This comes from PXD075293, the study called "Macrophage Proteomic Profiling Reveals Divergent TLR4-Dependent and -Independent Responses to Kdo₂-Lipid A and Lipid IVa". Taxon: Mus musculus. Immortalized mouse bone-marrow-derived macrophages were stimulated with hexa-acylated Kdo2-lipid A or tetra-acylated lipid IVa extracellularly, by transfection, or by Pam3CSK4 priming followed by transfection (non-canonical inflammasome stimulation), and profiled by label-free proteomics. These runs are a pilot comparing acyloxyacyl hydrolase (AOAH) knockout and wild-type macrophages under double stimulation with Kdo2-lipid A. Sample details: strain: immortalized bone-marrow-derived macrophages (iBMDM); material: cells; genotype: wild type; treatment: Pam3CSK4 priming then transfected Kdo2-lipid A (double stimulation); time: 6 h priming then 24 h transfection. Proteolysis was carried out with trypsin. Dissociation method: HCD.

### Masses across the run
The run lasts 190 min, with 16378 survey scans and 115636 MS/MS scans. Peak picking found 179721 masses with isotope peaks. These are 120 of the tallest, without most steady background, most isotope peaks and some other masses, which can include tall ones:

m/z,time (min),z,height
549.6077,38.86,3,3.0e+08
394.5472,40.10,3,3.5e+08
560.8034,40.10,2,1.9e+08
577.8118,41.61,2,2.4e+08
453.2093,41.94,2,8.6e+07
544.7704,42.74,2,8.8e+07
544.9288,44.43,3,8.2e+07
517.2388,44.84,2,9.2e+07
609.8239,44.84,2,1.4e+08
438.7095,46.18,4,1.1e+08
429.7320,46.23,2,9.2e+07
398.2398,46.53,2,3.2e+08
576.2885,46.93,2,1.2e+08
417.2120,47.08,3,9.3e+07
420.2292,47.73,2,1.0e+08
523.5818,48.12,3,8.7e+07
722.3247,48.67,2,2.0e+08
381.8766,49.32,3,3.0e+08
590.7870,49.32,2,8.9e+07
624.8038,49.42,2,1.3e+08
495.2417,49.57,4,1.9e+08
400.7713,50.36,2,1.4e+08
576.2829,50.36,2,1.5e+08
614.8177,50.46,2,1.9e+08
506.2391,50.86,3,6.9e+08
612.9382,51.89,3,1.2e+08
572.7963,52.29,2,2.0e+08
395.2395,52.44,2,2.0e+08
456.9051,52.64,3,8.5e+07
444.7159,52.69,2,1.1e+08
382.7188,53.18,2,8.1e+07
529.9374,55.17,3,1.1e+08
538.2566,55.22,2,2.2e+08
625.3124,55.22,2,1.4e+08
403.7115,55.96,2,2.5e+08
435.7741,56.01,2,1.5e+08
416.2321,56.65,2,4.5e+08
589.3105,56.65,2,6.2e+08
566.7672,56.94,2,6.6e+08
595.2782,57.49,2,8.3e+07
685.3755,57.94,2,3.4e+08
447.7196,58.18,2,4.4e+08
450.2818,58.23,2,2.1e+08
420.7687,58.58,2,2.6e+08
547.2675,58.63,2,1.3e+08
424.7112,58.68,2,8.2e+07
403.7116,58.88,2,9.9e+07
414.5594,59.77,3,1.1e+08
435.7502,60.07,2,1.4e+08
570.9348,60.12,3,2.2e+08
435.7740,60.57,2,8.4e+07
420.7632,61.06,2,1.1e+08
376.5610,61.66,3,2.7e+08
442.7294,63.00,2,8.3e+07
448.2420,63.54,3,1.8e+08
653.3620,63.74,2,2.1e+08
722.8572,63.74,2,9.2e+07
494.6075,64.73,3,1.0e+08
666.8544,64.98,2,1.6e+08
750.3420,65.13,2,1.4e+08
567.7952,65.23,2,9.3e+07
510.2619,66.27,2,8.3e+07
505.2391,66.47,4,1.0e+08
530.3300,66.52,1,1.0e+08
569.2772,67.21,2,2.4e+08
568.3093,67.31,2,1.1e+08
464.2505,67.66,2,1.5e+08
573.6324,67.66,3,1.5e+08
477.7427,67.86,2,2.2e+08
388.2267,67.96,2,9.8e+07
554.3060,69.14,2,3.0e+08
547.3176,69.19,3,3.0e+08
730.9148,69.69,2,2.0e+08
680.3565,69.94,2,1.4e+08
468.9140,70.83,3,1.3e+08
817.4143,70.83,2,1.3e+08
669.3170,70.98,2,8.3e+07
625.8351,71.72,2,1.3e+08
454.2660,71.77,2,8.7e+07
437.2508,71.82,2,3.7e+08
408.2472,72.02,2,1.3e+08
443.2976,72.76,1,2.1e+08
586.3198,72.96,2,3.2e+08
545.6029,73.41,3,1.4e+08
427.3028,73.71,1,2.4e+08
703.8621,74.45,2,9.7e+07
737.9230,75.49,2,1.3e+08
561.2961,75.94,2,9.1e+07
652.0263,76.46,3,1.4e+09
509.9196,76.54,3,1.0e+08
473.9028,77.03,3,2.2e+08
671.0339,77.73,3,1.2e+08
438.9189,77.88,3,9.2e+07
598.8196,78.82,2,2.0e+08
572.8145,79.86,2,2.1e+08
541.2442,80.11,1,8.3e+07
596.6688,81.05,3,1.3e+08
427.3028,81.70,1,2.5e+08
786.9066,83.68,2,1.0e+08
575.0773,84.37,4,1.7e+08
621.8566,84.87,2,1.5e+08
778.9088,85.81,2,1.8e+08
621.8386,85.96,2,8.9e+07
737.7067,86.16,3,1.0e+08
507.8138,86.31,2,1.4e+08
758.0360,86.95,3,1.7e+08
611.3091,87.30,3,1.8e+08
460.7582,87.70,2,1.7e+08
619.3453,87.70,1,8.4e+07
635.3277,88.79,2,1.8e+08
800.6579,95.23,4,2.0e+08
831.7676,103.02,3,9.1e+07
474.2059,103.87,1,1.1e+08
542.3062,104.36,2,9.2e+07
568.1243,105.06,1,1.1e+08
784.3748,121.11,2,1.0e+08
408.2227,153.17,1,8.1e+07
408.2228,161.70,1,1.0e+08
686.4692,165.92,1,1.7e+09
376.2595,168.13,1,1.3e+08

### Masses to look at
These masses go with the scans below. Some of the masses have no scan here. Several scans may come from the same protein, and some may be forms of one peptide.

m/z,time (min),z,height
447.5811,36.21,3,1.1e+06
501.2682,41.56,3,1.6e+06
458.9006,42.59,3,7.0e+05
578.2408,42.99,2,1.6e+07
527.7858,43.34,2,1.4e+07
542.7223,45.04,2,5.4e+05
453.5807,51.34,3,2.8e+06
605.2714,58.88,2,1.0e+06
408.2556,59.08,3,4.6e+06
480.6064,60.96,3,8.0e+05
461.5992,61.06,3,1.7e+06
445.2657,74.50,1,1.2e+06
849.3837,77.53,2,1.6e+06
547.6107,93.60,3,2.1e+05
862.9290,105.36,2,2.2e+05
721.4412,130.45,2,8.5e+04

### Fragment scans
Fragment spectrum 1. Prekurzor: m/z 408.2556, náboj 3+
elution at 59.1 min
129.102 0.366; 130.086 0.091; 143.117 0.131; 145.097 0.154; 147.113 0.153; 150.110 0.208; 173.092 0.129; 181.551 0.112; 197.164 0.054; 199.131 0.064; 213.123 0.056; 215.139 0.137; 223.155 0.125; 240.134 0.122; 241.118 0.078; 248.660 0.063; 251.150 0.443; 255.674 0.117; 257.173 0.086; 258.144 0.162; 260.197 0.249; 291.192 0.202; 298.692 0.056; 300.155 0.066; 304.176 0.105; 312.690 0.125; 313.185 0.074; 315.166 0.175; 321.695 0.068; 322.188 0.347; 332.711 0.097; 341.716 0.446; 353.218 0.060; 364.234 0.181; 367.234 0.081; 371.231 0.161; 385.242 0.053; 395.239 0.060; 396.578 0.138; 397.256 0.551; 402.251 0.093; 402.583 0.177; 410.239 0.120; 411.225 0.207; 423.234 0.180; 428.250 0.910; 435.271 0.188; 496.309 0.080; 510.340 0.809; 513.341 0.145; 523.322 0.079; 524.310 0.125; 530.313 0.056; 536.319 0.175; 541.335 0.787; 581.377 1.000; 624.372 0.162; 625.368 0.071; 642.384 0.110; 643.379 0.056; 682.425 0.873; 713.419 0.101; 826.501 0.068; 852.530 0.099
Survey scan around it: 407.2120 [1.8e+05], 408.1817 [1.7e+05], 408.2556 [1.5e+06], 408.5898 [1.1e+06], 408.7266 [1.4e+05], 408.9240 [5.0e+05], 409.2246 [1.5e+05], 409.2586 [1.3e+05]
Suggested sequence: KELGITALHIK
Chance of being right: 99%
From: Small ribosomal subunit protein uS11 (Rps14, P62264)
Peak identities:
129.102: y1-H2O
130.086: y1-NH3
145.097: int(TA-CO)
147.113: y1
173.092: int(TA)
199.131: y3++
215.139: int(IT)
223.155: int(LH-CO)
240.134: b2-H2O
241.118: b2-NH3
251.150: int(LH)
255.674: y4++
258.144: b2
260.197: y2
291.192: y5++
300.155: int(ELG)
312.690: b6-H2O++
313.185: b6-NH3++
321.695: b6++
322.188: int(ALH)
332.711: y6-H2O++
341.716: y6++
353.218: b3-H2O
364.234: int(LHI)
371.231: b3
385.242: int(LGIT)
397.256: y3
402.251: precursor-H2O+++
402.583: precursor-NH3+++
410.239: b4-H2O
411.225: b4-NH3
423.234: int(TALH)
428.250: b4
435.271: int(ALHI)
510.340: y4
513.341: a5
523.322: b5-H2O
524.310: b5-NH3
530.313: b10-NH3++
541.335: b5
581.377: y5
624.372: b6-H2O
642.384: b6
682.425: y6
713.419: b7
826.501: b8
852.530: y8

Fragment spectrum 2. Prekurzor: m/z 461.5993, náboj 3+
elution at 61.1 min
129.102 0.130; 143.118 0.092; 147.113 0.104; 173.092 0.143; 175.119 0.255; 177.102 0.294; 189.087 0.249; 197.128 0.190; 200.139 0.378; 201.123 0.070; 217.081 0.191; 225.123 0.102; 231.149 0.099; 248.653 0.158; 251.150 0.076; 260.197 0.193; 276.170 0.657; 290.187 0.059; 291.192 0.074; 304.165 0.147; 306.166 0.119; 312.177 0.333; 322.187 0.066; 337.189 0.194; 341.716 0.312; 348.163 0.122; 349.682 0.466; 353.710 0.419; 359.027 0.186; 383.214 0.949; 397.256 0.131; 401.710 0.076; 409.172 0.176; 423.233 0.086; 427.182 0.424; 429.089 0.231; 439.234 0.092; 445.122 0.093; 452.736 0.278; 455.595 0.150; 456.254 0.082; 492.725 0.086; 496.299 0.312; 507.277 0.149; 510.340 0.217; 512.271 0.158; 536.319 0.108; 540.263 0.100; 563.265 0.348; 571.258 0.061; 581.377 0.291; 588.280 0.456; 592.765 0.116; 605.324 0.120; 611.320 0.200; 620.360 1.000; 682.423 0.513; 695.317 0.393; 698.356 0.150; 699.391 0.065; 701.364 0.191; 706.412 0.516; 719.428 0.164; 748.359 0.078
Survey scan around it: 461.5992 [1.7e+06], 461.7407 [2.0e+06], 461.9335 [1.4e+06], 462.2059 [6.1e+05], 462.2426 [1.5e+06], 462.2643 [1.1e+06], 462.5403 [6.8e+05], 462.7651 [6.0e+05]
Compared with scan 1, the neutral mass is about 160.03 Da heavier. Shared peaks include scan 1's y1, y2, y3, y4, y5, y5++, y6 and y6++. Shifted by that mass, divided by the ion's charge: that scan's b4 to 588.280 (b5 here), b5 to 701.364 (b6 here), b6++ to 401.710 (b7++ here).
Suggested sequence: C[Carbamidomethyl]KELGITALHIK
Chance of being right: 99%
From: Small ribosomal subunit protein uS11 (Rps14, P62264)
Peak identities:
129.102: y1-H2O
147.113: y1
260.197: y2
291.192: y5++
341.716: y6++
397.256: y3
401.710: b7++
455.595: precursor-H2O+++
510.340: y4
571.258: b5-NH3
581.377: y5
588.280: b5
682.423: y6
701.364: b6

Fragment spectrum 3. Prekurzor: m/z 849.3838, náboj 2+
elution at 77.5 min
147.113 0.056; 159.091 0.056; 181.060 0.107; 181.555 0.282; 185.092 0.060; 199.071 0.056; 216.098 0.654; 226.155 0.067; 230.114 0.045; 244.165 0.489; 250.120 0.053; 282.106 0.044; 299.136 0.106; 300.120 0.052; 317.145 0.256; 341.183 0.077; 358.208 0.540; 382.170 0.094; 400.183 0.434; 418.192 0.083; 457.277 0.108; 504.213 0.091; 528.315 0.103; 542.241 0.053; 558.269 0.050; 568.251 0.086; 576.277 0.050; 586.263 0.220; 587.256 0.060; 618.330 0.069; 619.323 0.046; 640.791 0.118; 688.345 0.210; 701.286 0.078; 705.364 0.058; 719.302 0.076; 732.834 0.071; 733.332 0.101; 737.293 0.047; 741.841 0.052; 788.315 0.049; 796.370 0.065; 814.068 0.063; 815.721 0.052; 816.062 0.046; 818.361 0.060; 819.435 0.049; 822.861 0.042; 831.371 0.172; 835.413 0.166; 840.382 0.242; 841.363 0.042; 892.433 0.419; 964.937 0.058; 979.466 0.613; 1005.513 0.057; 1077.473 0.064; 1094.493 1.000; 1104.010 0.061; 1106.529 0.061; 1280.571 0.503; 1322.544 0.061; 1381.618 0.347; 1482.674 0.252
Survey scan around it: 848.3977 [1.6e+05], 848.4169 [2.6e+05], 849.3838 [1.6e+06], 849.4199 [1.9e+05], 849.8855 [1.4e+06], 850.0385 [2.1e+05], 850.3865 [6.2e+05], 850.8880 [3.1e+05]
Suggested sequence: SQTTWDSGFC[Carbamidomethyl]AVNPK
Chance of being right: 99%
From: Coronin-1A (Coro1a, O89053)
Peak identities:
147.113: y1
159.091: imm W
199.071: b2-NH3
216.098: b2
226.155: y2-H2O
230.114: int(QT)
244.165: y2
299.136: b3-H2O
300.120: b3-NH3
317.145: b3
341.183: y3-NH3
358.208: y3
400.183: b4-H2O
418.192: b4
457.277: y4
504.213: int(TTWD)
528.315: y5
586.263: b5-H2O
640.791: y11++
688.345: y6
701.286: b6-H2O
719.302: b6
732.834: y13-H2O++
733.332: y13-H2O++ M+1
741.841: y13++
788.315: b7-H2O
835.413: y7
840.382: precursor-H2O++
892.433: y8
979.466: y9
1077.473: y10-NH3
1094.493: y10
1280.571: y11
1322.544: b12-H2O
1381.618: y12
1482.674: y13

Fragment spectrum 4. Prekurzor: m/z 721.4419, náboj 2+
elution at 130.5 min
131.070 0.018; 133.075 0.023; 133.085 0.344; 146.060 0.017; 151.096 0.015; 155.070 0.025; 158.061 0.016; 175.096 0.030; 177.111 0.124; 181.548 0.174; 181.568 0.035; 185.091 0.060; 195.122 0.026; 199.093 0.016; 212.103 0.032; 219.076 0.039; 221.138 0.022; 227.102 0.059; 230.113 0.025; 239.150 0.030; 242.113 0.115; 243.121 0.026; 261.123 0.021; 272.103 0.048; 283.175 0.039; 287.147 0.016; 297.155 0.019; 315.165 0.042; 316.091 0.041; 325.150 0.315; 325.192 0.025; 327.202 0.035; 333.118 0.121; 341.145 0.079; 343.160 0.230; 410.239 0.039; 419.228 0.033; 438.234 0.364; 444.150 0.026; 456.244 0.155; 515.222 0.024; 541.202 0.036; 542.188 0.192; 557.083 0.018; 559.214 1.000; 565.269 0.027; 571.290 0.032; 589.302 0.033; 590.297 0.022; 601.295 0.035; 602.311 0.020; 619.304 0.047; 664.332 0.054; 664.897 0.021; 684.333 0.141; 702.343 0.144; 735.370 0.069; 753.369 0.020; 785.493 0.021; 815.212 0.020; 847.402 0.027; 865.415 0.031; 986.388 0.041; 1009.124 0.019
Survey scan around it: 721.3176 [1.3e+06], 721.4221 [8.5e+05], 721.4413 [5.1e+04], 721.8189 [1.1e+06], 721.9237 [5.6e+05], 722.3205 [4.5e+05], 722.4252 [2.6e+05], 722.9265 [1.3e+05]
Suggested sequence: no reliable match

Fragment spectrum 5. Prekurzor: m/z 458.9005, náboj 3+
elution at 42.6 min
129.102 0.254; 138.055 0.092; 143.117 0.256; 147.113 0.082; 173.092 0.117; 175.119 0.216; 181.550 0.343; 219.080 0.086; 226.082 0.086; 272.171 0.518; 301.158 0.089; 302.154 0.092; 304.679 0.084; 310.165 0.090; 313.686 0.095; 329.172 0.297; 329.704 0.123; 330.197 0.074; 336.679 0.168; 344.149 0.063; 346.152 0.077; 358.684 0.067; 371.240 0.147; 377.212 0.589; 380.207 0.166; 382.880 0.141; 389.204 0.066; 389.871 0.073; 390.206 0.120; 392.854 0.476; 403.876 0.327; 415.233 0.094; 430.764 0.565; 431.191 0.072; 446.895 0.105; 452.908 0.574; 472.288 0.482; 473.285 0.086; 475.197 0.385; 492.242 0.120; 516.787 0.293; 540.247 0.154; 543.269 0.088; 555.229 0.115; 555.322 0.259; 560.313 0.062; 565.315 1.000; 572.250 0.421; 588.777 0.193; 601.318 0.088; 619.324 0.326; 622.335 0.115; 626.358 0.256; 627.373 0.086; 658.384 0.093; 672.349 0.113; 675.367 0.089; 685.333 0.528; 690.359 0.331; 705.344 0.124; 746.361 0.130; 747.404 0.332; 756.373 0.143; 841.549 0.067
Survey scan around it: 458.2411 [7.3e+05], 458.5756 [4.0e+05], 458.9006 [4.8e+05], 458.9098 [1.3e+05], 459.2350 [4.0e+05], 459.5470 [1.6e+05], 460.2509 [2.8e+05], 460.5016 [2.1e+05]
Suggested sequence: [Carbamidomethyl]-KC[Carbamidomethyl]EPIAM[Oxidation]TVPR
Chance of being right: 40%
Not ruled out: K[Carbamidomethyl]C[Carbamidomethyl]EPIAM[Oxidation]TVPR (prob. 25%); KC[Carbamidomethyl]E[Carbamidomethyl]PIAM[Oxidation]TVPR (prob. 25%)
From: Coronin-1A (Coro1a, O89053)
Peak identities (best match):
175.119: y1
272.171: y2
301.158: y5-H2O++
310.165: y5++
336.679: y6-H2O++
346.152: b2
371.240: y3
472.288: y4
475.197: b3
555.322: y5-CH4SO
572.250: b4
601.318: y5-H2O
619.324: y5
626.358: y6-CH4SO
672.349: y6-H2O
685.333: b5
690.359: y6
756.373: b6

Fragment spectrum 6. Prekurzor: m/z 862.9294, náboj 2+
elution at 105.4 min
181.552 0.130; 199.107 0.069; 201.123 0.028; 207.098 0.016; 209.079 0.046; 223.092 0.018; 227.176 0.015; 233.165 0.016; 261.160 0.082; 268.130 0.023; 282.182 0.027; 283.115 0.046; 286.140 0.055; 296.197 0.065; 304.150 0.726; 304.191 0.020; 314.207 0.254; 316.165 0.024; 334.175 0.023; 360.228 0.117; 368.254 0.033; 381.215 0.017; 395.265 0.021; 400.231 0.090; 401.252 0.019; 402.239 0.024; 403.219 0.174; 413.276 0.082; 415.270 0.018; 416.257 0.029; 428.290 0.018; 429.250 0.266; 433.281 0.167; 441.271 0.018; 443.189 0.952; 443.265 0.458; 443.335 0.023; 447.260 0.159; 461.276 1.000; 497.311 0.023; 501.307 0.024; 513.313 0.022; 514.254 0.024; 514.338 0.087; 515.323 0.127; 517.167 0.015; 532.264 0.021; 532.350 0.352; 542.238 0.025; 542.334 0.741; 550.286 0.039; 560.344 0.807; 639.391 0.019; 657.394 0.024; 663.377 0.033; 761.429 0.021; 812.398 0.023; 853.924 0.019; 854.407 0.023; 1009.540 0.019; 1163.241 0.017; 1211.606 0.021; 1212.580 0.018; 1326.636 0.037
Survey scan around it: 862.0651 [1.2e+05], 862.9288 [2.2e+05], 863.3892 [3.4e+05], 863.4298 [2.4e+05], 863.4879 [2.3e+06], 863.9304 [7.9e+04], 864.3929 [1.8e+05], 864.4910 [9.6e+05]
Suggested sequence: TPSLDSDFTFTLPAGR
Chance of being right: 85%
From: Transmembrane emp24 domain-containing protein 5 (Tmed5, Q9CXE7)
Peak identities:
199.107: b2
268.130: b3-H2O
286.140: b3
381.215: b4-H2O
400.231: y4
513.313: y5
514.254: b5
761.429: y7
812.398: y15++
853.924: precursor-H2O++
854.407: precursor-NH3++
1009.540: y9
1211.606: y11
1326.636: y12

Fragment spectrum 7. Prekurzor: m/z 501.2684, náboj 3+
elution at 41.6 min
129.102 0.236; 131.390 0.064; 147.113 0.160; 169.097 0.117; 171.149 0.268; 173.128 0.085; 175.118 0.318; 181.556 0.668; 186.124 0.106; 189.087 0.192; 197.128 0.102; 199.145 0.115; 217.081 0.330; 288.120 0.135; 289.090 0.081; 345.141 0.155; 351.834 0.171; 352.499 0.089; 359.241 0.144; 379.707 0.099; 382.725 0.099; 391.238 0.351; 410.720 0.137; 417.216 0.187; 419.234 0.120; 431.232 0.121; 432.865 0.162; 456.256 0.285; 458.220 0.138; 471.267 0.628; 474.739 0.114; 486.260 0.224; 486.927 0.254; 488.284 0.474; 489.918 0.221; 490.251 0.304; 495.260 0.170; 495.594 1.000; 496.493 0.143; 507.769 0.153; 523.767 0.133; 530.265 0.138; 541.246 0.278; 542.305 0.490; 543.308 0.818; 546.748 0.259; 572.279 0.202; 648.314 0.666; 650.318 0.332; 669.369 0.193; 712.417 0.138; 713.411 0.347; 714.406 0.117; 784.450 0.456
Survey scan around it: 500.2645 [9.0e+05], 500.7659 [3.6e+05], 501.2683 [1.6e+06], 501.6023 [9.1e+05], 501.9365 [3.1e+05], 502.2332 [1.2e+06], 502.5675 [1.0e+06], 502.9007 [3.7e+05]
Suggested sequence: RGLEVNK[Carbamidomethyl]C[Carbamidomethyl]EIAR
Chance of being right: 90%
From: Coronin-1A (Coro1a, O89053)
Peak identities:
175.118: y1
359.241: y3
417.216: y6++
419.234: b7-NH3++
456.256: b4
488.284: y4
495.260: precursor-H2O+++
495.594: precursor-NH3+++
507.769: b8++
523.767: y8++
572.279: b9++
648.314: y5
669.369: b6

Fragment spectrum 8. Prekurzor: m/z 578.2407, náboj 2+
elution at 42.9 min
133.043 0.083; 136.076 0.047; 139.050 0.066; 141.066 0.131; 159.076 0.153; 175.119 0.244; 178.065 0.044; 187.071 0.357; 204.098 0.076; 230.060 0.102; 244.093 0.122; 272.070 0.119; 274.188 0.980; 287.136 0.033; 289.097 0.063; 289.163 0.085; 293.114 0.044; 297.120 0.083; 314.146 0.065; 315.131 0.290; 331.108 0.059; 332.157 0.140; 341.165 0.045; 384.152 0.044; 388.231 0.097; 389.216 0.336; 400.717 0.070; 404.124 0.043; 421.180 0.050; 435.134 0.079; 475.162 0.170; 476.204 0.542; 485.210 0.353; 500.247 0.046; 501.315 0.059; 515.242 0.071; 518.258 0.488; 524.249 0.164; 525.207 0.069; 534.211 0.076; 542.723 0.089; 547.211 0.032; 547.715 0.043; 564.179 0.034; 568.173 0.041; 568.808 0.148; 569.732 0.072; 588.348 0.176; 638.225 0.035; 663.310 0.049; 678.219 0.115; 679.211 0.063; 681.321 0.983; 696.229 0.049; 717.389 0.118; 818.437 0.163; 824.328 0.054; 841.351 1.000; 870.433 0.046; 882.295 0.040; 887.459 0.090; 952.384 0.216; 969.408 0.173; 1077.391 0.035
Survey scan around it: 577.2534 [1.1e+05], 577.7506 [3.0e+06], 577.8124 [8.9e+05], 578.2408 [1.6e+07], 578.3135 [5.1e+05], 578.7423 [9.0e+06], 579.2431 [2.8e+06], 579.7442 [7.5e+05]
Suggested sequence: ADQC[Carbamidomethyl]YEDVR
Chance of being right: 99%
From: Coronin-1A (Coro1a, O89053)
Peak identities:
133.043: imm C(cam)
136.076: imm Y
159.076: a2
175.119: y1
187.071: b2
244.093: int(DQ)
274.188: y2
287.136: a3
289.097: int(QC[Carbamidomethyl])
293.114: int(YE)
297.120: b3-H2O
315.131: b3
332.157: y5-H2O++
341.165: y5++
389.216: y3
404.124: int(DQC[Carbamidomethyl])
421.180: y6++
475.162: b4
476.204: y7-H2O++
485.210: y7++
500.247: y4-H2O
518.258: y4
534.211: y8-NH3++
542.723: y8++
568.173: int(C[Carbamidomethyl]YED)
569.732: precursor-NH3++
638.225: b5
663.310: y5-H2O
681.321: y5
824.328: y6-NH3
841.351: y6
882.295: b7
952.384: y7-NH3
969.408: y7

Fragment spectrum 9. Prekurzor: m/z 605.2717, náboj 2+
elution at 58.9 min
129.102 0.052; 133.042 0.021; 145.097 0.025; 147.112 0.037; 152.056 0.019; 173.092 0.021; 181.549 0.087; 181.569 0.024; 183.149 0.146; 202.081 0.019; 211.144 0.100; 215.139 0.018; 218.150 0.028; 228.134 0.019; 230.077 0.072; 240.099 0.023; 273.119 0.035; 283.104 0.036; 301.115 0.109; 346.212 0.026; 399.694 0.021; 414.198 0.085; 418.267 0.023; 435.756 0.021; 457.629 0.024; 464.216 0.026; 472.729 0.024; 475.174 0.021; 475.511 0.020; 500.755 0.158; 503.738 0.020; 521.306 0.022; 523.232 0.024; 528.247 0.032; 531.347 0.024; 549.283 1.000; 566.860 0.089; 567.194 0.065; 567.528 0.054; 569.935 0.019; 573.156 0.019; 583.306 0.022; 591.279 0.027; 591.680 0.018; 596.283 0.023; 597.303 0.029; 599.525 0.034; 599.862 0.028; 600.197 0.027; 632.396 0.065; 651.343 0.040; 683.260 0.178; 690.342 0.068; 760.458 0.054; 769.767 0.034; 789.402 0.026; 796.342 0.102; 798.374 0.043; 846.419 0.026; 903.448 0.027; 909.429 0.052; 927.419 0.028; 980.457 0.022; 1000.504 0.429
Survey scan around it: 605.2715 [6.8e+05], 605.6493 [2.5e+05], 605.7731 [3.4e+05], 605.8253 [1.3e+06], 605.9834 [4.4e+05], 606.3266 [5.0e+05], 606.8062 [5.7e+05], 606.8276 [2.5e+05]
Suggested sequence: [Carbamidomethyl]-DGALIC[Carbamidomethyl]TSC[Carbamidomethyl]R
Chance of being right: 55%
Not ruled out: D[Carbamidomethyl]GALIC[Carbamidomethyl]TSC[Carbamidomethyl]R (prob. 15%)
From: Coronin-1A (Coro1a, O89053), if the peptide is right
Peak identities (best match):
133.042: imm C(cam)
202.081: a2
230.077: b2
273.119: a3
283.104: b3-H2O
301.115: b3
414.198: b4
523.232: y4
683.260: y5
796.342: y6
909.429: y7
980.457: y8

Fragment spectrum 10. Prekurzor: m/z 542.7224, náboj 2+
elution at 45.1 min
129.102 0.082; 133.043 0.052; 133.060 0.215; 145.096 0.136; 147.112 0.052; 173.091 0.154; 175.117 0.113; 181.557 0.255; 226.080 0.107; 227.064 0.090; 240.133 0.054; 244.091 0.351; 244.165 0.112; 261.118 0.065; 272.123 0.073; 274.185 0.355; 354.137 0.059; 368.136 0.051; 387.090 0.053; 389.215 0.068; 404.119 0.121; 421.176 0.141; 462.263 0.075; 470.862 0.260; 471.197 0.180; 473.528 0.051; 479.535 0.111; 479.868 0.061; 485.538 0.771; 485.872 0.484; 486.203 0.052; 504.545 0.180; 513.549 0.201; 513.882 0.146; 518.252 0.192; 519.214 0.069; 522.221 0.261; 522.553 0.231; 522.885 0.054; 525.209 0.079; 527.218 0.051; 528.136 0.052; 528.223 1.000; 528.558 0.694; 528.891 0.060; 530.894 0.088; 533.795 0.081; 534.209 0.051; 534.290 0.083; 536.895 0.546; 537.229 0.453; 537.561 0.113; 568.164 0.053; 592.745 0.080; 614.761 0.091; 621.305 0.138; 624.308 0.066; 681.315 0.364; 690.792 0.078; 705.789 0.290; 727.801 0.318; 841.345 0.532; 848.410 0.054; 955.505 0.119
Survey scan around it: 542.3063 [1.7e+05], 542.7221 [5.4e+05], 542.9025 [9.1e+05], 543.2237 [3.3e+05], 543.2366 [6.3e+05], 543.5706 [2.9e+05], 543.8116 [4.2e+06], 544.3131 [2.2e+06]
Against scan 8, this peptide measures about 71.04 Da lighter. The peaks in common include that scan's y1, y2, y3, y4, y5, y6 and y6++. Shifted by that mass: that scan's b3 to 244.091 (b2 here), b4 to 404.119 (b3 here).
Suggested sequence: DQC[Carbamidomethyl]YEDVR
Chance of being right: 99%
From: Coronin-1A (Coro1a, O89053)
Peak identities:
133.043: imm C(cam)
175.117: y1
226.080: b2-H2O
227.064: b2-NH3
244.091: b2
274.185: y2
387.090: b3-NH3
389.215: y3
404.119: b3
421.176: y6++
518.252: y4
534.209: precursor-NH3++
568.164: int(C[Carbamidomethyl]YED)
681.315: y5
841.345: y6

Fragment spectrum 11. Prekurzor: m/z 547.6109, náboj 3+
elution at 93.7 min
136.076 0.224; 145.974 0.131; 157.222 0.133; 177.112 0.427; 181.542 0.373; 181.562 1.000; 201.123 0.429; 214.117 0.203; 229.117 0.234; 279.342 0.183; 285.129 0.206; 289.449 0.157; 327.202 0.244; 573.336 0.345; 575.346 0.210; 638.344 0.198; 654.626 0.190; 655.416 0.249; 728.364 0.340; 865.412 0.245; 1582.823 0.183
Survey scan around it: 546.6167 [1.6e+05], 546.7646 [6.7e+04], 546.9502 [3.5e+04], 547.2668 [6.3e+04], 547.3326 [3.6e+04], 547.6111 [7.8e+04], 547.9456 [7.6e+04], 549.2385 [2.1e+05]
Suggested sequence: unidentified

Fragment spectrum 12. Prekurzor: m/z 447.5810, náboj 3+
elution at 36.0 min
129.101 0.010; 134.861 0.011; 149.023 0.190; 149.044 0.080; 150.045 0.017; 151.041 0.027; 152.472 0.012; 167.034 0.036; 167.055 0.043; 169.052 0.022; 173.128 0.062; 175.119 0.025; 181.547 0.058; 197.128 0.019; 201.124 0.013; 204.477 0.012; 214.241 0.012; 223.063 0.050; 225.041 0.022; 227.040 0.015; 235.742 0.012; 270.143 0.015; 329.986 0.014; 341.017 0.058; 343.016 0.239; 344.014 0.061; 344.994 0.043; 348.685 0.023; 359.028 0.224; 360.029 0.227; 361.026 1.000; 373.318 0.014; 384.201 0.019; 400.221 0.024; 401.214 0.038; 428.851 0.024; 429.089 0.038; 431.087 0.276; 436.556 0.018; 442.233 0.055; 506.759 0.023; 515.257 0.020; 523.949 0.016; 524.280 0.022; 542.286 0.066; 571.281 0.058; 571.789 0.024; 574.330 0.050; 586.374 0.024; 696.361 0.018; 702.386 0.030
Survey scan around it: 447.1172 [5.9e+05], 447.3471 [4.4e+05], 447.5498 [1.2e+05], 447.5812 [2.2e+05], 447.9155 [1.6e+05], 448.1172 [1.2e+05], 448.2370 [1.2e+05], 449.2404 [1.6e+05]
Suggested sequence: [Carbamidomethyl]-TKTPGPGAQSALR
Chance of being right: 25%
Not ruled out: TK[Carbamidomethyl]TPGPGAQSALR (prob. 15%)
From: Small ribosomal subunit protein uS11 (Rps14, P62264), if the peptide is right
Peak identities (best match):
175.119: y1
270.143: b2-NH3
348.685: b7++
384.201: b8++
400.221: y8++
524.280: b5-H2O
542.286: b5
574.330: y5
696.361: b7
702.386: y7

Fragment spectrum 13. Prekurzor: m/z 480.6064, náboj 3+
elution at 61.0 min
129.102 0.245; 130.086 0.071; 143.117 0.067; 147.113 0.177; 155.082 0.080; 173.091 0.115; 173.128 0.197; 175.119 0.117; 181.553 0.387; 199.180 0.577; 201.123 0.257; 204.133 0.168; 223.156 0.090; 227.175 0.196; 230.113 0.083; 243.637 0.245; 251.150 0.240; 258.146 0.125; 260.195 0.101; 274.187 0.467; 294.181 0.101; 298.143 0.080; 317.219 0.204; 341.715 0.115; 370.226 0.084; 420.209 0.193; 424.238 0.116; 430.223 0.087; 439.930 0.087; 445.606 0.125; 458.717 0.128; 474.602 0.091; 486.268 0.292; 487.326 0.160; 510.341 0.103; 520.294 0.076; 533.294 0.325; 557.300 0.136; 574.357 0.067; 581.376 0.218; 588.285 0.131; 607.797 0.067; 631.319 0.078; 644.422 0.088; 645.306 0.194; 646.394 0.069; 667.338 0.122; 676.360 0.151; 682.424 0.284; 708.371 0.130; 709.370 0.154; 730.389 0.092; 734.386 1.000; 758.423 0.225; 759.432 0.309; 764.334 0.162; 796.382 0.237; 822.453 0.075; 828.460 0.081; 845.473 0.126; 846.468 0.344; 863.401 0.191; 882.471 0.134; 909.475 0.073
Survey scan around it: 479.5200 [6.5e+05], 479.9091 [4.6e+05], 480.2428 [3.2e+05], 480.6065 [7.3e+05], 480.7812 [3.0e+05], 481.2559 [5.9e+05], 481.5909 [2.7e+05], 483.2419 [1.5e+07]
Suggested sequence: C[Carbamidomethyl]K[Carbamidomethyl]ELGITALHIK
Chance of being right: 20%
Not ruled out: [Carbamidomethyl]-C[Carbamidomethyl]KELGITALHIK (prob. 10%); C[Carbamidomethyl]KE[Carbamidomethyl]LGITALHIK (prob. 5%)
From: Small ribosomal subunit protein uS11 (Rps14, P62264), if the peptide is right
Peak identities (best match):
129.102: y1-H2O
130.086: y1-NH3
147.113: y1
260.195: y2
341.715: y6++
430.223: b7++
474.602: precursor-H2O+++
510.341: y4
581.376: y5
588.285: b4
645.306: b5
682.424: y6

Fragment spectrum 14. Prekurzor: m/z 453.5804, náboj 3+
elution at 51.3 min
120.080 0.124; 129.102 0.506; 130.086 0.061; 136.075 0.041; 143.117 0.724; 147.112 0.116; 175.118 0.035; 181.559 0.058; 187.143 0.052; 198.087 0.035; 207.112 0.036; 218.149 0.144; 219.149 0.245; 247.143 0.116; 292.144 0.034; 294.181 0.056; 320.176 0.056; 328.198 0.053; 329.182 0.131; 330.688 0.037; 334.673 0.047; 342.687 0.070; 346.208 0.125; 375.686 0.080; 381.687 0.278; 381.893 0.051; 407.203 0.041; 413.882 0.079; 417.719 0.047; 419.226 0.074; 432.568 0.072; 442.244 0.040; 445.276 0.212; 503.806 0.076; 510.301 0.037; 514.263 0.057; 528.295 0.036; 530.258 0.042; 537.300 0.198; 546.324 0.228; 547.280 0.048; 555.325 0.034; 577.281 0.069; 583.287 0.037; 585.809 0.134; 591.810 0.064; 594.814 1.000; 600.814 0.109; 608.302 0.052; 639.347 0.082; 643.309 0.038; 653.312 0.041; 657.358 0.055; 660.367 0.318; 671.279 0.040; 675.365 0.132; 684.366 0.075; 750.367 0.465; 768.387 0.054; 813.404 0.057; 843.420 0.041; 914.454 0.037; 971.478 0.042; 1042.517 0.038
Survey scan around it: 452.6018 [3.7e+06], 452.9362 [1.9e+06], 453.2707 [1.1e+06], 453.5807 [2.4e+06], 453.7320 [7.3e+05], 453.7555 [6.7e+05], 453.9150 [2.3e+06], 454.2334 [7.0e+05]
Suggested sequence: [Carbamidomethyl]-LDRLEETVQAK
Chance of being right: 80%
From: Coronin-1A (Coro1a, O89053), if the peptide is right
Peak identities:
129.102: y1-H2O
130.086: y1-NH3
143.117: a1
147.112: y1
218.149: y2
328.198: y3-H2O
329.182: y3-NH3
342.687: b5++
346.208: y3
407.203: b6++
442.244: b3
445.276: y4
514.263: int(DRLE)
528.295: y9-H2O++
537.300: y9++
546.324: y5
555.325: b4
585.809: y10-H2O++
594.814: y10++
657.358: y6-H2O
675.365: y6
684.366: b5
813.404: b6
914.454: b7

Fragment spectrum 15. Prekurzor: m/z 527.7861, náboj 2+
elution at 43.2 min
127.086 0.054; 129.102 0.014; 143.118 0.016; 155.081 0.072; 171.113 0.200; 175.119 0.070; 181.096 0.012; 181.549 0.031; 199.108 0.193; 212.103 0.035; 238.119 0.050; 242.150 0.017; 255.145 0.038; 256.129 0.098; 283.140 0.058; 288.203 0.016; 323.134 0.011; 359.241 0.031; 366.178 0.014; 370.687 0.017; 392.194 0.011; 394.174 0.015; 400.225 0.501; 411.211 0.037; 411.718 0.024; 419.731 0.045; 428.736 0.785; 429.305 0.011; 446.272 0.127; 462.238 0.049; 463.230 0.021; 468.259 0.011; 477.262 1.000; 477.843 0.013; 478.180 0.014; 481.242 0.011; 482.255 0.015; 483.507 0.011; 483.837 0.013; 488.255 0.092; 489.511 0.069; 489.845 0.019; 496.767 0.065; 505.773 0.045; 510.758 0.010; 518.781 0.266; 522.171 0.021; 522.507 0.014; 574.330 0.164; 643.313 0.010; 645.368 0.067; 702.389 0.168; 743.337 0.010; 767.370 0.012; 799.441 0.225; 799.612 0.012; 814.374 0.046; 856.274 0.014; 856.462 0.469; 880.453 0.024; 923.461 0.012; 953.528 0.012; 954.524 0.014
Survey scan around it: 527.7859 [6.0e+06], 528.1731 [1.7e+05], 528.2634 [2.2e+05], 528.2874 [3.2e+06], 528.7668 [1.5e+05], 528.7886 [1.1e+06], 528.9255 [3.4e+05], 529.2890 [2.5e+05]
Suggested sequence: TPGPGAQSALR
Chance of being right: 99%
From: Small ribosomal subunit protein uS11 (Rps14, P62264)
Peak identities:
127.086: int(PG-CO)
155.081: int(PG)
171.113: a2
175.119: y1
181.096: b2-H2O
199.108: b2
212.103: int(GPG)
238.119: b3-H2O
256.129: b3
283.140: int(GPGA)
288.203: y2
359.241: y3
392.194: b5-H2O
400.225: y8++
419.731: y9-H2O++
428.736: y9++
446.272: y4
463.230: b6-H2O
468.259: y10-H2O++
477.262: y10++
481.242: b6
518.781: precursor-H2O++
574.330: y5
645.368: y6
702.389: y7
767.370: b9
799.441: y8
856.462: y9
880.453: b10

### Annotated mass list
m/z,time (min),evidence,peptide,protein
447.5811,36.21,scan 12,[Carbamidomethyl]-TKTPGPGAQSALR (only a guess),"Rps14, if the peptide is right"
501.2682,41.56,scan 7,RGLEVNK[Carbamidomethyl]C[Carbamidomethyl]EIAR,Coro1a
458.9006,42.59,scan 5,[Carbamidomethyl]-KC[Carbamidomethyl]EPIAM[Oxidation]TVPR (site uncertain),Coro1a
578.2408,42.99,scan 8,ADQC[Carbamidomethyl]YEDVR,Coro1a
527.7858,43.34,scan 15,TPGPGAQSALR,Rps14
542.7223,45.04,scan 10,DQC[Carbamidomethyl]YEDVR,Coro1a
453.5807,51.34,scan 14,[Carbamidomethyl]-LDRLEETVQAK (uncertain),"Coro1a, if the peptide is right"
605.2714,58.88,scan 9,[Carbamidomethyl]-DGALIC[Carbamidomethyl]TSC[Carbamidomethyl]R (uncertain),"Coro1a, if the peptide is right"
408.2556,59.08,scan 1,KELGITALHIK,Rps14
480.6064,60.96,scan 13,C[Carbamidomethyl]K[Carbamidomethyl]ELGITALHIK (only a guess),"Rps14, if the peptide is right"
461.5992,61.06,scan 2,C[Carbamidomethyl]KELGITALHIK,Rps14
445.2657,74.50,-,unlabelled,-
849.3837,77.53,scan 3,SQTTWDSGFC[Carbamidomethyl]AVNPK,Coro1a
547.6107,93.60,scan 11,unlabelled,-
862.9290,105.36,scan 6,TPSLDSDFTFTLPAGR,Tmed5
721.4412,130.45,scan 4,unlabelled,-

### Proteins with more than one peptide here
- Scans 1, 2 and 15: 3 peptides of Small ribosomal subunit protein uS11 (Rps14, P62264). These scans cover residues 85-96 and 107-117 of its 151 residues. Scans 12 and 13 may belong here too.
- Scans 3, 5, 7, 8 and 10: 5 peptides of Coronin-1A (Coro1a, O89053). These scans cover residues 21-29, 31-45, 325-336 and 344-354 of its 461 residues. Scans 9 and 14 may belong here too.